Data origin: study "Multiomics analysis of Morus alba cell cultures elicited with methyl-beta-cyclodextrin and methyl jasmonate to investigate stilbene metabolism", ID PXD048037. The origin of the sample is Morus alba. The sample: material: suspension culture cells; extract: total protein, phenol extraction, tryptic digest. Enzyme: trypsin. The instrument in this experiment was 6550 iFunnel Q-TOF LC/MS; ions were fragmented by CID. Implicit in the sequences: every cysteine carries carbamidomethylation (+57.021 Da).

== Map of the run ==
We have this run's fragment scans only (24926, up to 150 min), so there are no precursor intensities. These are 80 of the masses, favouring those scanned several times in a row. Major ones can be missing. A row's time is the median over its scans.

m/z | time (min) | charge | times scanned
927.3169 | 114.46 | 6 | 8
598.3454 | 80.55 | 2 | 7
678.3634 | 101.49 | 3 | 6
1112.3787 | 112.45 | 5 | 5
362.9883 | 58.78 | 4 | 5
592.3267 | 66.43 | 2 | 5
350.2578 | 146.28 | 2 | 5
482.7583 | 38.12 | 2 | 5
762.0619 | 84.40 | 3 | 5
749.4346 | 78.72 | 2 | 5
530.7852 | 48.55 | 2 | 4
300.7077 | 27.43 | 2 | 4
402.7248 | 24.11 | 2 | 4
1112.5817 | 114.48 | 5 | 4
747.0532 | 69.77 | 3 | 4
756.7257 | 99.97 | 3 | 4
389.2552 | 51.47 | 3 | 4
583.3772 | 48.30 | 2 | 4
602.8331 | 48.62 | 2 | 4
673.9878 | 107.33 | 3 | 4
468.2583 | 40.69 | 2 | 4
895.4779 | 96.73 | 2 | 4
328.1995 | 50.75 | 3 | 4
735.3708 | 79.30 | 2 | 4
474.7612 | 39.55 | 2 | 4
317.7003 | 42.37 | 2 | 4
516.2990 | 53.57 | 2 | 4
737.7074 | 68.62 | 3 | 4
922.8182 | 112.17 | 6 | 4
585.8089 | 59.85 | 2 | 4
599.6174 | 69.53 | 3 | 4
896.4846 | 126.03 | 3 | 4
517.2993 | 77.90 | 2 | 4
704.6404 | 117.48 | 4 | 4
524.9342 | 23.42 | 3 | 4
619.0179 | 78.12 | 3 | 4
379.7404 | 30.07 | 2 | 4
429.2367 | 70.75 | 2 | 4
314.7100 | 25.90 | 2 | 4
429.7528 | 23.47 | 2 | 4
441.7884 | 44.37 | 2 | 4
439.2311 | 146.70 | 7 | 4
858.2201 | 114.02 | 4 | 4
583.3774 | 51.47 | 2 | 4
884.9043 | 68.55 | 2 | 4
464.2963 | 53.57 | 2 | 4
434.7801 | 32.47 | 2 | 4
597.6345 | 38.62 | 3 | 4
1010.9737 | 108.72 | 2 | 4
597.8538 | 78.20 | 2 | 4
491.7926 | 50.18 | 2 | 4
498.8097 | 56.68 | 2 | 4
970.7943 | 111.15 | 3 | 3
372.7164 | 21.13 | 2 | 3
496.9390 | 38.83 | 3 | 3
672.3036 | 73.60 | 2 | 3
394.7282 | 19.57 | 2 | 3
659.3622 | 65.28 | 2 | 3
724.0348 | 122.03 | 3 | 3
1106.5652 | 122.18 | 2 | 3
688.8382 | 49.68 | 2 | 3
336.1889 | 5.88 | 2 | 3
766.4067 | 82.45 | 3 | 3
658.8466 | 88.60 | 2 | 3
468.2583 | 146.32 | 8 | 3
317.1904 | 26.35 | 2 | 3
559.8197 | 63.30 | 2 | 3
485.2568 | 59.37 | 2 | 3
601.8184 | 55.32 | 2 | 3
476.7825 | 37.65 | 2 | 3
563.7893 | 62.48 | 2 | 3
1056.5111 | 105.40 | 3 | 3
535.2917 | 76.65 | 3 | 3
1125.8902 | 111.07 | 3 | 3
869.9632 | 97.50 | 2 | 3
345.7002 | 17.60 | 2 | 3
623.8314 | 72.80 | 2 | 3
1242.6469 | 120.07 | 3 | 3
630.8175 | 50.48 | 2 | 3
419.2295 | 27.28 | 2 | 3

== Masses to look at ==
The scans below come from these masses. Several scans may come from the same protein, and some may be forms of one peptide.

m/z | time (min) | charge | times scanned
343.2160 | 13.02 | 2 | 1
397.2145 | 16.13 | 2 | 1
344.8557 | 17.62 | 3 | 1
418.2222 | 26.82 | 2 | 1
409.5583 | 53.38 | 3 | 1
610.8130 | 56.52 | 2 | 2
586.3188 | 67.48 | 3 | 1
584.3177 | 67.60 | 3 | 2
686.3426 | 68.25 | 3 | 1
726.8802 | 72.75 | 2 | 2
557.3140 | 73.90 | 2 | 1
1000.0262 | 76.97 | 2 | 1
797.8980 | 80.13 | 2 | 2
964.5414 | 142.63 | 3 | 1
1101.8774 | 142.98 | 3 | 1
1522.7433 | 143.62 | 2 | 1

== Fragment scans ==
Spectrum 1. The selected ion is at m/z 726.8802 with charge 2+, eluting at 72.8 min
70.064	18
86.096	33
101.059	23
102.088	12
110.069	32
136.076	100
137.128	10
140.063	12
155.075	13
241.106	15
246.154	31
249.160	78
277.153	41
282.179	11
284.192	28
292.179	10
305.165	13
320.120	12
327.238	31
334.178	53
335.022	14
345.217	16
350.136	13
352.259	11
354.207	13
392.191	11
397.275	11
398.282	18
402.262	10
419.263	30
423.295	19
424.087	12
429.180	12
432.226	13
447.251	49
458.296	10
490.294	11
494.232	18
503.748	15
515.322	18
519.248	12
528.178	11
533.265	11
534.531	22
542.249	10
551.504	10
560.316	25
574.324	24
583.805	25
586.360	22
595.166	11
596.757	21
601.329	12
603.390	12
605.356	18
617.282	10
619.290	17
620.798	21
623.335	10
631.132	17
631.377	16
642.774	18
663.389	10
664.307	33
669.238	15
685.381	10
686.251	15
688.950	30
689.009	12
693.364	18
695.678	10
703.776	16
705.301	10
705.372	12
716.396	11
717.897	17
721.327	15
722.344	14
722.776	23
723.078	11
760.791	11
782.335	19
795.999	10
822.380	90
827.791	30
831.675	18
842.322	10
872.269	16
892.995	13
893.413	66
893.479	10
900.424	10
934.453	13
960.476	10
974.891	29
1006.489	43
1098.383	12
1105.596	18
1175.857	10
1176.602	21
Possible sequences:
#1 YLGLLATGMTADAR (confidence 0.99)
Interpreted peaks: 86.10 (imm L/I), 136.08 (imm Y), 246.15 (y2), 249.16 (a2), 277.15 (b2), 334.18 (b3), 432.23 (y4), 503.75 (y10^2), 533.27 (y5), 631.38 (b6), 664.31 (y6), 721.33 (y7), 822.38 (y8), 893.41 (y9), 1006.49 (y10), 1176.60 (y12)

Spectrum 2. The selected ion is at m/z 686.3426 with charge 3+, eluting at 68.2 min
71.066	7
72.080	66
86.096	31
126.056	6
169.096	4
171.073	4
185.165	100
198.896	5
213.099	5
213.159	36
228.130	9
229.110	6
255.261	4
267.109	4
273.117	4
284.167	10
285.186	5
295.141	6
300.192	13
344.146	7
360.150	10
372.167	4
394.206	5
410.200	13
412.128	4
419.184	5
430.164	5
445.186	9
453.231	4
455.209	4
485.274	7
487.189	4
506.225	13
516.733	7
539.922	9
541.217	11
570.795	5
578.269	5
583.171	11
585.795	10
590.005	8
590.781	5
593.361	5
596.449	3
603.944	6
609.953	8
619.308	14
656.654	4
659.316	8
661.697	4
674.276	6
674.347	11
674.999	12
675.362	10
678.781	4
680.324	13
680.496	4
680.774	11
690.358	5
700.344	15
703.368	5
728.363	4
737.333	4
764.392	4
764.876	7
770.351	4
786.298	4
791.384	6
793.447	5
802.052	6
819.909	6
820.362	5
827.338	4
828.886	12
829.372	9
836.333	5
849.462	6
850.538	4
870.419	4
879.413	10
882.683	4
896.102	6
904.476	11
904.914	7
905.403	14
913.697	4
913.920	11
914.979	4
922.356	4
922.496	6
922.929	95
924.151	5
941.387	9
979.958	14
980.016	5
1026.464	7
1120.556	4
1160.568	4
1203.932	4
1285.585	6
Possible sequences:
#1 VLSTEEIDEHLTAISERD (confidence 0.99)
Interpreted peaks: 72.08 (imm V), 86.10 (imm L/I), 185.17 (a2), 213.16 (b2), 267.11 (internal EH), 273.12 (y2-NH3), 300.19 (b3), 419.18 (y3), 506.23 (y4), 585.80 (y10^2), 619.31 (y5), 659.32 (b6), 680.32 (parent-H2O^3), 791.38 (y7), 819.91 (b15^2), 820.36 (y14-NH3^2), 828.89 (y14^2), 870.42 (y15-H2O^2), 879.41 (y15^2), 904.48 (y8), 913.92 (y16-H2O^2), 922.93 (y16^2), 1285.59 (y11)

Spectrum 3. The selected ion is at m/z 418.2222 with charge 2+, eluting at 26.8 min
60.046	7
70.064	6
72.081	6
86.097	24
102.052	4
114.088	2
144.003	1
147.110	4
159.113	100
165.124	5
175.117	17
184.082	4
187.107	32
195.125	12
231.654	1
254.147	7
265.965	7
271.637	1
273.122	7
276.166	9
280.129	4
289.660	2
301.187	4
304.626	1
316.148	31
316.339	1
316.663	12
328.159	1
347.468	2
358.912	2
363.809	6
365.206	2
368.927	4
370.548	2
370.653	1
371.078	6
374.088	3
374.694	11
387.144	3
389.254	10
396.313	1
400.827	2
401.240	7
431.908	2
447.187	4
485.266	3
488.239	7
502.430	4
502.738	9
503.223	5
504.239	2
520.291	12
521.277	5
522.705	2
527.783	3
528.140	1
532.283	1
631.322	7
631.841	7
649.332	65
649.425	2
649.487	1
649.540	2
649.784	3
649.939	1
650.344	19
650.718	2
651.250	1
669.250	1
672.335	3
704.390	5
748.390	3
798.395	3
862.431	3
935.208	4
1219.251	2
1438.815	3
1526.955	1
Possible sequences:
#1 SVEMITR (confidence 0.99)
Interpreted peaks: 72.08 (imm V), 86.10 (imm L/I), 159.11 (a2), 175.12 (y1), 187.11 (b2), 276.17 (y2), 316.15 (b3), 316.66 (y5-NH3^2), 389.25 (y3), 447.19 (b4), 520.29 (y4), 631.32 (y5-H2O), 649.33 (y5), 748.39 (y6)

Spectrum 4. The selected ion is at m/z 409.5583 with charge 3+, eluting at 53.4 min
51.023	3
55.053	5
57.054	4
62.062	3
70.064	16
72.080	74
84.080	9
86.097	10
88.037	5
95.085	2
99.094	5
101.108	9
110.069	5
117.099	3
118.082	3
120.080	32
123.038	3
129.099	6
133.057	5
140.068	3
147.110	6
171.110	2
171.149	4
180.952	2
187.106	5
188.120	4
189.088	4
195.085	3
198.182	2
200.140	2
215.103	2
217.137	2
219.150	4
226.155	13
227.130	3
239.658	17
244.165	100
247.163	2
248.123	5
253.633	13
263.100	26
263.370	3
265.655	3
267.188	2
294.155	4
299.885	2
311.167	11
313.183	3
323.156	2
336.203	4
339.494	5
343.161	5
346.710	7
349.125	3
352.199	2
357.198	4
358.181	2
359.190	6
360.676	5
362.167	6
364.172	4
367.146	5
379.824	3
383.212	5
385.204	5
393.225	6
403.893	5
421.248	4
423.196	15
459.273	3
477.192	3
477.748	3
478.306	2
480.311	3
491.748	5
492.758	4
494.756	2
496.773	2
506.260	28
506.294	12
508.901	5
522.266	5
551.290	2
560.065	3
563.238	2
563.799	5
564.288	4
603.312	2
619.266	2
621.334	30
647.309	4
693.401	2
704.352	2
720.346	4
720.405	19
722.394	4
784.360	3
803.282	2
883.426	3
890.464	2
Possible sequences:
#1 VVHGIDVFDPK via the M+1 peak (confidence 0.90)
Interpreted peaks: 70.06 (imm P), 72.08 (imm V), 84.08 (imm K-NH3), 86.10 (imm L/I), 101.11 (imm K), 110.07 (imm H), 120.08 (imm F), 147.11 (y1), 171.15 (a2), 187.11 (internal DV-CO), 195.09 (internal HG), 215.10 (internal DV), 226.16 (y2-H2O), 244.17 (y2), 253.63 (y4^2), 263.10 (internal FD), 294.16 (internal VHG), 311.17 (b6^2), 336.20 (b3), 359.19 (y3), 360.68 (y6^2), 362.17 (internal DVF), 385.20 (internal GIDV), 393.23 (b4), 423.20 (internal HGID), 491.75 (b9^2), 506.26 (y4), 563.80 (y10^2), 621.33 (b6), 720.35 (y6), 720.41 (b7), 890.46 (y8)

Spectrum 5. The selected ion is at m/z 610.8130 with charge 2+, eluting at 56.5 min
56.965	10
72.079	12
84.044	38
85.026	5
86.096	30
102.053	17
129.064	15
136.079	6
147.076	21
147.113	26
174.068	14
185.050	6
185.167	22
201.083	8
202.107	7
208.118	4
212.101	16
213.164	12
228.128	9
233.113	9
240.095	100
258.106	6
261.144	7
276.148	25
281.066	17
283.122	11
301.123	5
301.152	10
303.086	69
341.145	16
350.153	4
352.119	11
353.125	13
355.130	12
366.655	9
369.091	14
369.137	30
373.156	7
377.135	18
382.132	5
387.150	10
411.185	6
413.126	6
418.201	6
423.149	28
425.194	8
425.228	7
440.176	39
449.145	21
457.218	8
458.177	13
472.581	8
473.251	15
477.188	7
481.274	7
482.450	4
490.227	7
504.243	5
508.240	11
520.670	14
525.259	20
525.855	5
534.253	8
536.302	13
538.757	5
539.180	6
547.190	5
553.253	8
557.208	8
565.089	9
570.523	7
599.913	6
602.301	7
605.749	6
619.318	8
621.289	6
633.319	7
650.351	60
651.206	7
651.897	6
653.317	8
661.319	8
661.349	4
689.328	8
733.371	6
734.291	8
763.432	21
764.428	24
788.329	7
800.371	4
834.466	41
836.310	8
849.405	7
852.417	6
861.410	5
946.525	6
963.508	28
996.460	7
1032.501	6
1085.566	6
Possible sequences:
#1 EQEAINFLEK (confidence 0.99)
Interpreted peaks: 84.04 (imm E-H2O), 86.10 (imm L/I), 102.05 (a1), 147.11 (y1), 240.10 (b2-H2O), 258.11 (b2), 369.14 (b3-H2O), 387.15 (b3), 440.18 (b4-H2O), 458.18 (b4), 473.25 (y8-H2O^2), 504.24 (internal NFLE), 536.30 (y4), 553.25 (b5-H2O), 602.30 (parent-NH3^2), 633.32 (y5-NH3), 650.35 (y5), 763.43 (y6), 834.47 (y7), 963.51 (y8)

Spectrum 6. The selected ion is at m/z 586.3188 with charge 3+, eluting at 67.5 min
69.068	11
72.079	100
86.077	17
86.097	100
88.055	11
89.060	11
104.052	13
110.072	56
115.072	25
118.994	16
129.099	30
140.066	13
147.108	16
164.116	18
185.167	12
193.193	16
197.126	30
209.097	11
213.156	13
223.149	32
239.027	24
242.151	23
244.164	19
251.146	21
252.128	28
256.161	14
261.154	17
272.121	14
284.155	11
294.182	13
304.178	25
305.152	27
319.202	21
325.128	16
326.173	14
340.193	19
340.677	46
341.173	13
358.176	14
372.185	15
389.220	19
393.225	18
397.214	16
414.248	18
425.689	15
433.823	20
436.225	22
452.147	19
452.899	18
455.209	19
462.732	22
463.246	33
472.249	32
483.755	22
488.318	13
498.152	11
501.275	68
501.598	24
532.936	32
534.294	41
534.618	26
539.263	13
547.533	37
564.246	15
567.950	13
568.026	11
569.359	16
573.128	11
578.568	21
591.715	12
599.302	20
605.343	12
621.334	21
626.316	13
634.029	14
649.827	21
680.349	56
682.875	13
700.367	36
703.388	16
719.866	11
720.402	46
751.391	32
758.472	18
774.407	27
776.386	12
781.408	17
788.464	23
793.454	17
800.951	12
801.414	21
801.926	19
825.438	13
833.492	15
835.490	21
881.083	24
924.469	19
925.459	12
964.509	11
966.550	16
Possible sequences:
#1 GVVHIDVIMLAHNPGGK (confidence 0.90)
Interpreted peaks: 72.08 (imm V), 86.10 (imm L/I), 104.05 (imm M), 110.07 (imm H), 256.16 (b3), 261.15 (y3), 340.68 (y7^2), 393.23 (b4), 397.21 (y8^2), 462.73 (y9^2), 472.25 (y5), 534.29 (y15^3), 621.33 (b6), 680.35 (y7), 682.88 (y13^2), 700.37 (b13^2), 720.40 (b7), 751.39 (y14^2), 800.95 (y15^2), 833.49 (b8), 924.47 (y9), 964.51 (b9)

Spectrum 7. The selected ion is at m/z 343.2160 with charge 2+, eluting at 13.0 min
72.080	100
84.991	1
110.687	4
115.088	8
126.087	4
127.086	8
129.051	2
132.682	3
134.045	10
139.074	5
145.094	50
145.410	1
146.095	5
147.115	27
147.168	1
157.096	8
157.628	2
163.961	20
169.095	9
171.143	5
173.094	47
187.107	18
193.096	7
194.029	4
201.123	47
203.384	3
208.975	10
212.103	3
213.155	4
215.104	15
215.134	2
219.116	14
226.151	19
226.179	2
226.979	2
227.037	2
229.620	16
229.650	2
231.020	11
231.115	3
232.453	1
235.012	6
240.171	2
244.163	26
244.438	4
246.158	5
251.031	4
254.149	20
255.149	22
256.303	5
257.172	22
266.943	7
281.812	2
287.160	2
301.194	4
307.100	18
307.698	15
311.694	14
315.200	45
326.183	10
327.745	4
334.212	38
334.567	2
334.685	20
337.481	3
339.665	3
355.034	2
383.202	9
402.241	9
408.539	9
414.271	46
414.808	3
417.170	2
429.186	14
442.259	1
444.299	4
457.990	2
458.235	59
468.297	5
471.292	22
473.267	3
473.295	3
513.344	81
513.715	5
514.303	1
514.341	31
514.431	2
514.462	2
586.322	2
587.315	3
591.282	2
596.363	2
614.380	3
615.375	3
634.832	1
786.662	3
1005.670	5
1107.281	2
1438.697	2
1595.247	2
Possible sequences:
#1 ATVVAPK (confidence 0.98)
Interpreted peaks: 72.08 (imm V), 145.09 (a2), 147.12 (y1), 169.10 (internal AP), 173.09 (b2), 201.12 (internal TV), 244.16 (y2), 254.15 (b3-H2O), 257.17 (y5^2), 307.70 (y6^2), 315.20 (y3), 334.21 (parent-H2O^2), 414.27 (y4), 442.26 (b5), 513.34 (y5), 614.38 (y6)

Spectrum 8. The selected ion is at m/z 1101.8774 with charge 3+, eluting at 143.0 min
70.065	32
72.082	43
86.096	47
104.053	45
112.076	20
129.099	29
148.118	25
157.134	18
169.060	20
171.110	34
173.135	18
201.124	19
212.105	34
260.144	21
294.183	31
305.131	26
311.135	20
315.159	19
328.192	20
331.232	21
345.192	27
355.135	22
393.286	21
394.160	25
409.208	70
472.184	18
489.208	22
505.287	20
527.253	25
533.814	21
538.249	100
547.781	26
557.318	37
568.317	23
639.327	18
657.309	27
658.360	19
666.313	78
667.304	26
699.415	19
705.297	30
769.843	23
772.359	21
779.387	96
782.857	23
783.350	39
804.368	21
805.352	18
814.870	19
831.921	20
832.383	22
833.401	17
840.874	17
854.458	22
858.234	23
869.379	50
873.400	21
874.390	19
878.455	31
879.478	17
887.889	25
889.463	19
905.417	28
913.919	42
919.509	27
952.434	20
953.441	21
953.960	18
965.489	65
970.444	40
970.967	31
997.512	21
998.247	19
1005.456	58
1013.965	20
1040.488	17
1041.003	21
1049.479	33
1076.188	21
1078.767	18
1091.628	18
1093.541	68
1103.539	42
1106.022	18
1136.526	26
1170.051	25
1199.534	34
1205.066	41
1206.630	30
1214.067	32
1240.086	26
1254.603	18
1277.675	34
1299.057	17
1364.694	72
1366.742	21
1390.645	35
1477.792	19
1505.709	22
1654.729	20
Possible sequences:
#1 MKNDPAFTYEETVQTAISALQSVLQEDFK (confidence 0.99)
Interpreted peaks: 70.07 (imm P), 72.08 (imm V), 86.10 (imm L/I), 104.05 (imm M), 201.12 (internal TV), 260.14 (b2), 294.18 (y2), 394.16 (internal TYE), 409.21 (y3), 472.18 (b4-NH3), 489.21 (b4), 538.25 (y4), 639.33 (y11^2), 657.31 (b6), 666.31 (y5), 705.30 (b12-H2O^2), 779.39 (y6), 804.37 (b7), 869.38 (b15-H2O^2), 878.46 (y7), 889.46 (y16^2), 905.42 (b8), 913.92 (b16^2), 965.49 (y8), 970.44 (b17^2), 1005.46 (b18-NH3^2), 1013.97 (b18^2), 1040.49 (b19-H2O^2), 1049.48 (b19^2), 1093.54 (y9), 1106.02 (b20^2), 1170.05 (b21^2), 1205.07 (b22-NH3^2), 1206.63 (y10), 1254.60 (b23-NH3^2), 1277.68 (y11), 1364.69 (y12), 1477.79 (y13), 1505.71 (b27^2), 1654.73 (b14)

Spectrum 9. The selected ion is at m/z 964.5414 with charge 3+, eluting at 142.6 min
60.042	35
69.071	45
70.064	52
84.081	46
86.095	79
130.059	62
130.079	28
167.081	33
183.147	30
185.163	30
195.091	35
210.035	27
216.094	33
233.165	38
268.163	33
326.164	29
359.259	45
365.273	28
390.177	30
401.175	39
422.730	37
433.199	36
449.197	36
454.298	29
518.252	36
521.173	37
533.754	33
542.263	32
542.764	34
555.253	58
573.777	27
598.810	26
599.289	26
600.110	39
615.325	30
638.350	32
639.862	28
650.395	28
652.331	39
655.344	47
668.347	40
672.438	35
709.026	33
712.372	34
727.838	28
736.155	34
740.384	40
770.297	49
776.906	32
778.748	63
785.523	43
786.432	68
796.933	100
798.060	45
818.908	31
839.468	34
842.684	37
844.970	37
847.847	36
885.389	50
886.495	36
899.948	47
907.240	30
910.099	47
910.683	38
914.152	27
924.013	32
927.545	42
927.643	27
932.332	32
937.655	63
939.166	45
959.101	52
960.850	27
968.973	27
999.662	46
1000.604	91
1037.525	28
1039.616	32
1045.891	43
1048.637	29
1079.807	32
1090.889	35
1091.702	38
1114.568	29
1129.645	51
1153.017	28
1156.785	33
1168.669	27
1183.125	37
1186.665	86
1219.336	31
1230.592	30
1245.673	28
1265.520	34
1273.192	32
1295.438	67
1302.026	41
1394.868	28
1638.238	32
Possible sequences:
#1 LGHNFVGTEQILLGLIGEGTGIAAKVLK(carb) (confidence 0.40)
Interpreted peaks: 84.08 (imm K-NH3), 86.10 (imm L/I), 216.09 (internal GTG), 326.16 (b6-NH3^2), 533.75 (b10-NH3^2), 542.26 (b10^2), 542.76 (b10^2 iso1), 598.81 (b11^2), 650.40 (y13^2), 655.34 (b12^2), 668.35 (b6), 672.44 (y6), 740.38 (b14^2), 785.52 (y7), 796.93 (b15^2), 844.97 (b16-NH3^2), 1000.60 (y10), 1129.65 (y11), 1168.67 (y12-H2O), 1186.67 (y12), 1245.67 (b25^2)

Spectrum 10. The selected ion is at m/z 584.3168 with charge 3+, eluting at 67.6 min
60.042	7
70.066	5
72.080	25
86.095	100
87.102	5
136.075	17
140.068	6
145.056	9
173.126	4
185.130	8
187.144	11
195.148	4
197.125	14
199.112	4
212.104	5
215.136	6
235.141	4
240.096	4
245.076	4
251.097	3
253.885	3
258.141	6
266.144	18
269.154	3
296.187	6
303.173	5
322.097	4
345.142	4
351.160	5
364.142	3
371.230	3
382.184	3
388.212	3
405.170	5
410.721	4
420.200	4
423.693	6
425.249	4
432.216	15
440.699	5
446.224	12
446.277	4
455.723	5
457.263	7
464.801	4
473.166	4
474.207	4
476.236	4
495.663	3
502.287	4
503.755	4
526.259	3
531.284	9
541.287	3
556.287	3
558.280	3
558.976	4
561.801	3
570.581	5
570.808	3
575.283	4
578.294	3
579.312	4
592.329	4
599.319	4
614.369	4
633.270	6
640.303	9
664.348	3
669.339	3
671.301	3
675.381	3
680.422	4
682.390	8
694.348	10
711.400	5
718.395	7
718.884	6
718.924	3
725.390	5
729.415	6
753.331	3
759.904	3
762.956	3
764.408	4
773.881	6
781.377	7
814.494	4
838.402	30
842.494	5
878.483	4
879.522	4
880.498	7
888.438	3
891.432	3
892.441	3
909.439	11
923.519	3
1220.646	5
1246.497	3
Possible sequences:
#1 ITVLGTSGLAGSYVEQR (confidence 0.99)
Interpreted peaks: 72.08 (imm V), 86.10 (imm L/I), 136.08 (imm Y), 187.14 (a2), 197.13 (b2-H2O), 215.14 (b2), 258.14 (internal SGL), 266.14 (y4^2), 303.17 (y2), 382.18 (y6-H2O^2), 432.22 (y3), 446.22 (y8-H2O^2), 531.28 (y4), 575.28 (y11-NH3^2), 694.35 (y5), 711.40 (b8-H2O), 729.42 (b8), 759.90 (y15-H2O^2), 781.38 (y6), 814.49 (a9), 838.40 (y7), 842.49 (b9), 891.43 (y8-H2O), 892.44 (y8-H2O iso1), 909.44 (y8), 1220.65 (b13)

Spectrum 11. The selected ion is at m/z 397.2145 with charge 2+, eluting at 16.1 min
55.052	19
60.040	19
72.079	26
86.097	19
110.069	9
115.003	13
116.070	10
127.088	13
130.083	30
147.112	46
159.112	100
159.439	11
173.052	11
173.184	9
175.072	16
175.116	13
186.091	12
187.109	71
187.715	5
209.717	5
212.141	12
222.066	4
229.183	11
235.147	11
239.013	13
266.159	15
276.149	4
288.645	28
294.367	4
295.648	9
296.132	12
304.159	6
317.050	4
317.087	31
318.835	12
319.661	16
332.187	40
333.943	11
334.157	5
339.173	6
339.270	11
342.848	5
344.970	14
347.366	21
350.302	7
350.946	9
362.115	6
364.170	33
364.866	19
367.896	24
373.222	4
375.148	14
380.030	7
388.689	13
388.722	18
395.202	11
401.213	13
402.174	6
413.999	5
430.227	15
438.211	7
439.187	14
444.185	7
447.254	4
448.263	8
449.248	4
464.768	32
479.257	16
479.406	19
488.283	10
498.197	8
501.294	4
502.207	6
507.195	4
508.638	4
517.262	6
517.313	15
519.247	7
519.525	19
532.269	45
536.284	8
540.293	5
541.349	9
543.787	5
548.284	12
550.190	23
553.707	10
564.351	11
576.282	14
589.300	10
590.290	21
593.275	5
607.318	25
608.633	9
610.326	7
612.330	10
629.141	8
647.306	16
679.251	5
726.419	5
Possible sequences:
#1 SVQFGQK (confidence 0.80)
Interpreted peaks: 72.08 (imm V), 130.08 (y1-NH3), 147.11 (y1), 159.11 (a2), 187.11 (b2), 295.65 (y5-NH3^2), 304.16 (y5^2), 332.19 (y3), 388.69 (parent-NH3^2), 479.26 (y4), 519.25 (b5), 590.29 (y5-NH3), 607.32 (y5), 647.31 (b6)

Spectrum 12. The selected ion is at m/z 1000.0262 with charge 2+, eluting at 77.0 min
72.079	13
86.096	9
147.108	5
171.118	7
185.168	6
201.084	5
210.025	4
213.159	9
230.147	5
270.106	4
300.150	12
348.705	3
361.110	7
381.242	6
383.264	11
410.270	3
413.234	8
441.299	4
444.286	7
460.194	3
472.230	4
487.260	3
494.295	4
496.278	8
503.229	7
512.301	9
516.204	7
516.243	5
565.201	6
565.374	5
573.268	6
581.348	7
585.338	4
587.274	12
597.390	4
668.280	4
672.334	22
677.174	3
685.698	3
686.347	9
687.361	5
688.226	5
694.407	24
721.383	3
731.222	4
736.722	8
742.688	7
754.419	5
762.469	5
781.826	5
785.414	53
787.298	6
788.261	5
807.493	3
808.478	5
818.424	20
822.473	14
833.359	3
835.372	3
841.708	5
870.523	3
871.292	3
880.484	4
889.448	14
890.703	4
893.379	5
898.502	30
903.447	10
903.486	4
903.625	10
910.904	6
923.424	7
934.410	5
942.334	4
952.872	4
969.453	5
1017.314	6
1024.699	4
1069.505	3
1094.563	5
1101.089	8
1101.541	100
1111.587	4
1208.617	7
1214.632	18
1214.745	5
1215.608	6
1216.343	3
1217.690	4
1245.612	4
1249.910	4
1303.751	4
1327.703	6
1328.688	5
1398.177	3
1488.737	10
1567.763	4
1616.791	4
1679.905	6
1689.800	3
Possible sequences:
#1 VIVAECILPDAPDSSLATK (confidence 0.99)
Interpreted peaks: 72.08 (imm V), 86.10 (imm L/I), 185.17 (a2), 213.16 (b2), 230.15 (y2-H2O), 383.26 (b4), 494.30 (b5-H2O), 512.30 (b5), 516.24 (internal ECIL), 672.33 (b6), 721.38 (y7), 785.41 (b7), 818.42 (y8), 880.48 (b8-H2O), 889.45 (y9), 898.50 (b8), 1101.54 (y11), 1214.63 (y12), 1327.70 (y13), 1567.76 (b15), 1616.79 (y15)

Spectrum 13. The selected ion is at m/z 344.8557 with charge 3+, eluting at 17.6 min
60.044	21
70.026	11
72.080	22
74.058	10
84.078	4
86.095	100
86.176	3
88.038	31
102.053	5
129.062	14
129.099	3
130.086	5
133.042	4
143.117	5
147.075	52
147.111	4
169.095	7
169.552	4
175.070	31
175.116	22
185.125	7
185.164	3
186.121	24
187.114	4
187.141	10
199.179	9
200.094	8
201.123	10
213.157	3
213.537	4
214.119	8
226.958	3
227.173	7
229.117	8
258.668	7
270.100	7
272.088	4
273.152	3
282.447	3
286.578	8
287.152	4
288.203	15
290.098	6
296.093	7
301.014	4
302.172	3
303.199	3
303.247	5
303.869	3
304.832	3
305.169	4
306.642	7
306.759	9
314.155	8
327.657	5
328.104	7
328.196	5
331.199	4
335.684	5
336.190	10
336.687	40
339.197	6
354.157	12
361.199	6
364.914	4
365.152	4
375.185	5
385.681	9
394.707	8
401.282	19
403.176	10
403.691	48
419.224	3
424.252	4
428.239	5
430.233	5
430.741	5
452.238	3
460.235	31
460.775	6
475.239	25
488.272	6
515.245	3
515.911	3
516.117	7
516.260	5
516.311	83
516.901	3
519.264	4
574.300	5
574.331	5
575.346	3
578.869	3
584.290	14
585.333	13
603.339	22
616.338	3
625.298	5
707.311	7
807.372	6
Possible sequences:
#1 ADEISDIIR via the M+1 peak (confidence 0.90)
Interpreted peaks: 60.04 (imm S), 86.10 (imm L/I), 88.04 (imm D), 102.05 (imm E), 175.12 (y1), 288.20 (y2), 302.17 (y5^2), 401.28 (y3), 516.31 (y4), 585.33 (y5-H2O), 603.34 (y5)

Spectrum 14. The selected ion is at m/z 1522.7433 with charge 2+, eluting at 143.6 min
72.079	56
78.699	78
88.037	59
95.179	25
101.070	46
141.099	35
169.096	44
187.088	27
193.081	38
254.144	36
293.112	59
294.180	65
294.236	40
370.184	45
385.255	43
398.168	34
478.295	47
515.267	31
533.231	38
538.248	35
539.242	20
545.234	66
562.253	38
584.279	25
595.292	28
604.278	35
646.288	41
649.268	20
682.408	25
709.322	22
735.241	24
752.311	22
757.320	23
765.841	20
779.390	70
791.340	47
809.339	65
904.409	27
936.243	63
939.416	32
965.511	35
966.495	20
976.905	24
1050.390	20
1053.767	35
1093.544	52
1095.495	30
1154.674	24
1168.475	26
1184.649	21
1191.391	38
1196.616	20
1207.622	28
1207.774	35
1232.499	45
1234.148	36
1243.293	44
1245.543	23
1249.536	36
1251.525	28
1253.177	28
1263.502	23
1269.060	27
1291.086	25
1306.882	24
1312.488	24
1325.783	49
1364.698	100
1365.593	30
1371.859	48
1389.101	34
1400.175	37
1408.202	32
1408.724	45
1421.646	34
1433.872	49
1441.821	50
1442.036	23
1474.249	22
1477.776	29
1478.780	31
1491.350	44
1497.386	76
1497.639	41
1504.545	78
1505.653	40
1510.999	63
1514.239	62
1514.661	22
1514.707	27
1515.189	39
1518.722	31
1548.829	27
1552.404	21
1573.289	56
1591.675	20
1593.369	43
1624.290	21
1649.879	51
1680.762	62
Against scan 8, the neutral mass is about 259.14 Da lighter. Recurring here: that scan's y2, y4, y6, y8, y9, y12 and y13. Moved by the same mass: scan 8's b6 to 398.17 (b4 here), b7 to 545.23 (b5 here), b8 to 646.29 (b6 here).
Possible sequences:
#1 NDPAFTYEETVQTAISALQSVLQEDFK (confidence 0.99)
Interpreted peaks: 72.08 (imm V), 101.07 (imm Q), 294.18 (y2), 398.17 (b4), 538.25 (y4), 545.23 (b5), 646.29 (b6), 779.39 (y6), 791.34 (b7-H2O), 809.34 (b7), 965.51 (y8), 1050.39 (b9-NH3), 1093.54 (y9), 1168.48 (b10), 1249.54 (b11-H2O), 1364.70 (y12), 1408.20 (y25^2), 1477.78 (y13), 1478.78 (y13 iso1), 1514.24 (parent-NH3^2), 1548.83 (y14), 1649.88 (y15), 1680.76 (b15)

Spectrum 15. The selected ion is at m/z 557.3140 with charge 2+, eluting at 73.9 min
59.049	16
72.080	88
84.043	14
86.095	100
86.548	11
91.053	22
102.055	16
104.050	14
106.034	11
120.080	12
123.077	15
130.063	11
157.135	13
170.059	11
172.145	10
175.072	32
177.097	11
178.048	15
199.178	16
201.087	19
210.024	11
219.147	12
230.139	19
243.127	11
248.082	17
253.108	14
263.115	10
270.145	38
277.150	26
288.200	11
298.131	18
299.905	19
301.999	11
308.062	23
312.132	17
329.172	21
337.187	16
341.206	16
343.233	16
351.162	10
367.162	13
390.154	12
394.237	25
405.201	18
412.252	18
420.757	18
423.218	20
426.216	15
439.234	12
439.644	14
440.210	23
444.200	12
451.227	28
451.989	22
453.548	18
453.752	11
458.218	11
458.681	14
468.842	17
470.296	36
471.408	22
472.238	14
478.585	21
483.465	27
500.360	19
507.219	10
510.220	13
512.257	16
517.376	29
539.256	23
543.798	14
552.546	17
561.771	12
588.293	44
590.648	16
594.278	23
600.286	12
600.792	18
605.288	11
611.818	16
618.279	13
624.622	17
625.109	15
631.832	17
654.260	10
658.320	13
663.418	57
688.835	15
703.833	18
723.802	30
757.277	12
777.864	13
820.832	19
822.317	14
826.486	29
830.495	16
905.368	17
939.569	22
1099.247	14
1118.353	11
Possible sequences:
#1 SSLYYVILR (confidence 0.90)
Interpreted peaks: 72.08 (imm V), 86.10 (imm L/I), 175.07 (b2), 270.15 (b3-H2O), 288.20 (y2), 451.23 (b4), 470.30 (y7^2), 500.36 (y4), 663.42 (y5), 826.49 (y6), 939.57 (y7)

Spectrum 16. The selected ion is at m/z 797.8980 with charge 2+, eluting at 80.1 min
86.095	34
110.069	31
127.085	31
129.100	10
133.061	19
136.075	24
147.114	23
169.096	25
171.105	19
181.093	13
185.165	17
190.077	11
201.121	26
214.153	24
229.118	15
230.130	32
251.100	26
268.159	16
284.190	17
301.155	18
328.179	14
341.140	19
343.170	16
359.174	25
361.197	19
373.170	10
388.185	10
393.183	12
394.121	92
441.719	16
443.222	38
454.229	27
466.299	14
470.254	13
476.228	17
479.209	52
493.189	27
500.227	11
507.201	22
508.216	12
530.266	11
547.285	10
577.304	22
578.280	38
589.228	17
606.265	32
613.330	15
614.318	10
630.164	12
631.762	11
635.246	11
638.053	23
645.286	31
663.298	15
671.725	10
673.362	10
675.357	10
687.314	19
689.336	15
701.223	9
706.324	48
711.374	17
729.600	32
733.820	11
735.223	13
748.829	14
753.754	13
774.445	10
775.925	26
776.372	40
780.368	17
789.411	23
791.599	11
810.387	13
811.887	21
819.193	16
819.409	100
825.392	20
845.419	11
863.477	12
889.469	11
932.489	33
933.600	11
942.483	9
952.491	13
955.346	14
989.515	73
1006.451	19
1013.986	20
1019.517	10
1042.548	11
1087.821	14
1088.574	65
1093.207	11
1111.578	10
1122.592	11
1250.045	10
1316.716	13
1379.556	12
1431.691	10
Possible sequences:
#1 YDDIVGILETDDVK (confidence 0.99)
Interpreted peaks: 86.10 (imm L/I), 136.08 (imm Y), 147.11 (y1), 251.10 (a2), 394.12 (b3), 476.23 (y4), 479.21 (a4), 507.20 (b4), 645.29 (b6-H2O), 663.30 (b6), 706.32 (y6), 776.37 (b7), 819.41 (y7), 889.47 (b8), 932.49 (y8), 989.52 (y9), 1088.57 (y10), 1316.72 (y12)

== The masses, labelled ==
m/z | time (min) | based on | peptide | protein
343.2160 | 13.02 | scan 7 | ATVVAPK | 20 kDa chaperonin, chloroplastic (W9R4V1)
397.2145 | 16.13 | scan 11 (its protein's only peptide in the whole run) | SVQFGQK (uncertain) | 40S ribosomal protein S4 (W9QN52), if the peptide is right (rests on one peptide)
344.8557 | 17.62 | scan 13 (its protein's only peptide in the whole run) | ADEISDIIR via the M+1 peak | atpA (rests on one peptide)
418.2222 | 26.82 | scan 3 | SVEMITR | Peptidase M20 dimerisation domain-containing protein (W9QVS6)
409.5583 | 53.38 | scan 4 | VVHGIDVFDPK via the M+1 peak | Sucrose synthase (W9S3U8)
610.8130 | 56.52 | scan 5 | EQEAINFLEK | Proteasome subunit alpha type-6 (W9SHH6)
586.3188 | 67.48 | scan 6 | GVVHIDVIMLAHNPGGK | Caffeic acid 3-O-methyltransferase (W9R5L1)
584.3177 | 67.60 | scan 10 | ITVLGTSGLAGSYVEQR | Succinate dehydrogenase subunit 5 (W9QQ76)
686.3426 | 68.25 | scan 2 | VLSTEEIDEHLTAISERD | Proteasome subunit alpha type-6 (W9SHH6)
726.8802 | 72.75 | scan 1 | YLGLLATGMTADAR | Proteasome subunit alpha type-6 (W9SHH6)
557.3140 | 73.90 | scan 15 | SSLYYVILR | Aspartic proteinase nepenthesin-1 (W9R8P6)
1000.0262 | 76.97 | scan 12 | VIVAECILPDAPDSSLATK | Caffeic acid 3-O-methyltransferase (W9R5L1)
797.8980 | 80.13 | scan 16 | YDDIVGILETDDVK | 20 kDa chaperonin, chloroplastic (W9R4V1)
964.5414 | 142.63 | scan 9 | LGHNFVGTEQILLGLIGEGTGIAAKVLK(carb) (only a guess) | Chaperone protein ClpC (W9R8X7), if the peptide is right
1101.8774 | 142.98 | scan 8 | MKNDPAFTYEETVQTAISALQSVLQEDFK | Proteasome subunit alpha type-6 (W9SHH6)
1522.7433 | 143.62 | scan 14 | NDPAFTYEETVQTAISALQSVLQEDFK | Proteasome subunit alpha type-6 (W9SHH6)

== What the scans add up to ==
- Scans 1, 2, 5, 8 and 14: 5 peptides of Proteasome subunit alpha type-6 (L484_008166, W9SHH6, Morus notabilis). These scans cover residues 128-141, 225-234, 236-264 and 282-299 of its 299 residues.
- Scans 6 and 12: 2 peptides of Caffeic acid 3-O-methyltransferase (L484_003471, W9R5L1, Morus notabilis). These scans cover residues 76-111 of its 149 residues.
- Scans 7 and 16: 2 peptides of 20 kDa chaperonin, chloroplastic (L484_004086, W9R4V1, Morus notabilis). These scans cover residues 54-60 and 147-160 of its 255 residues.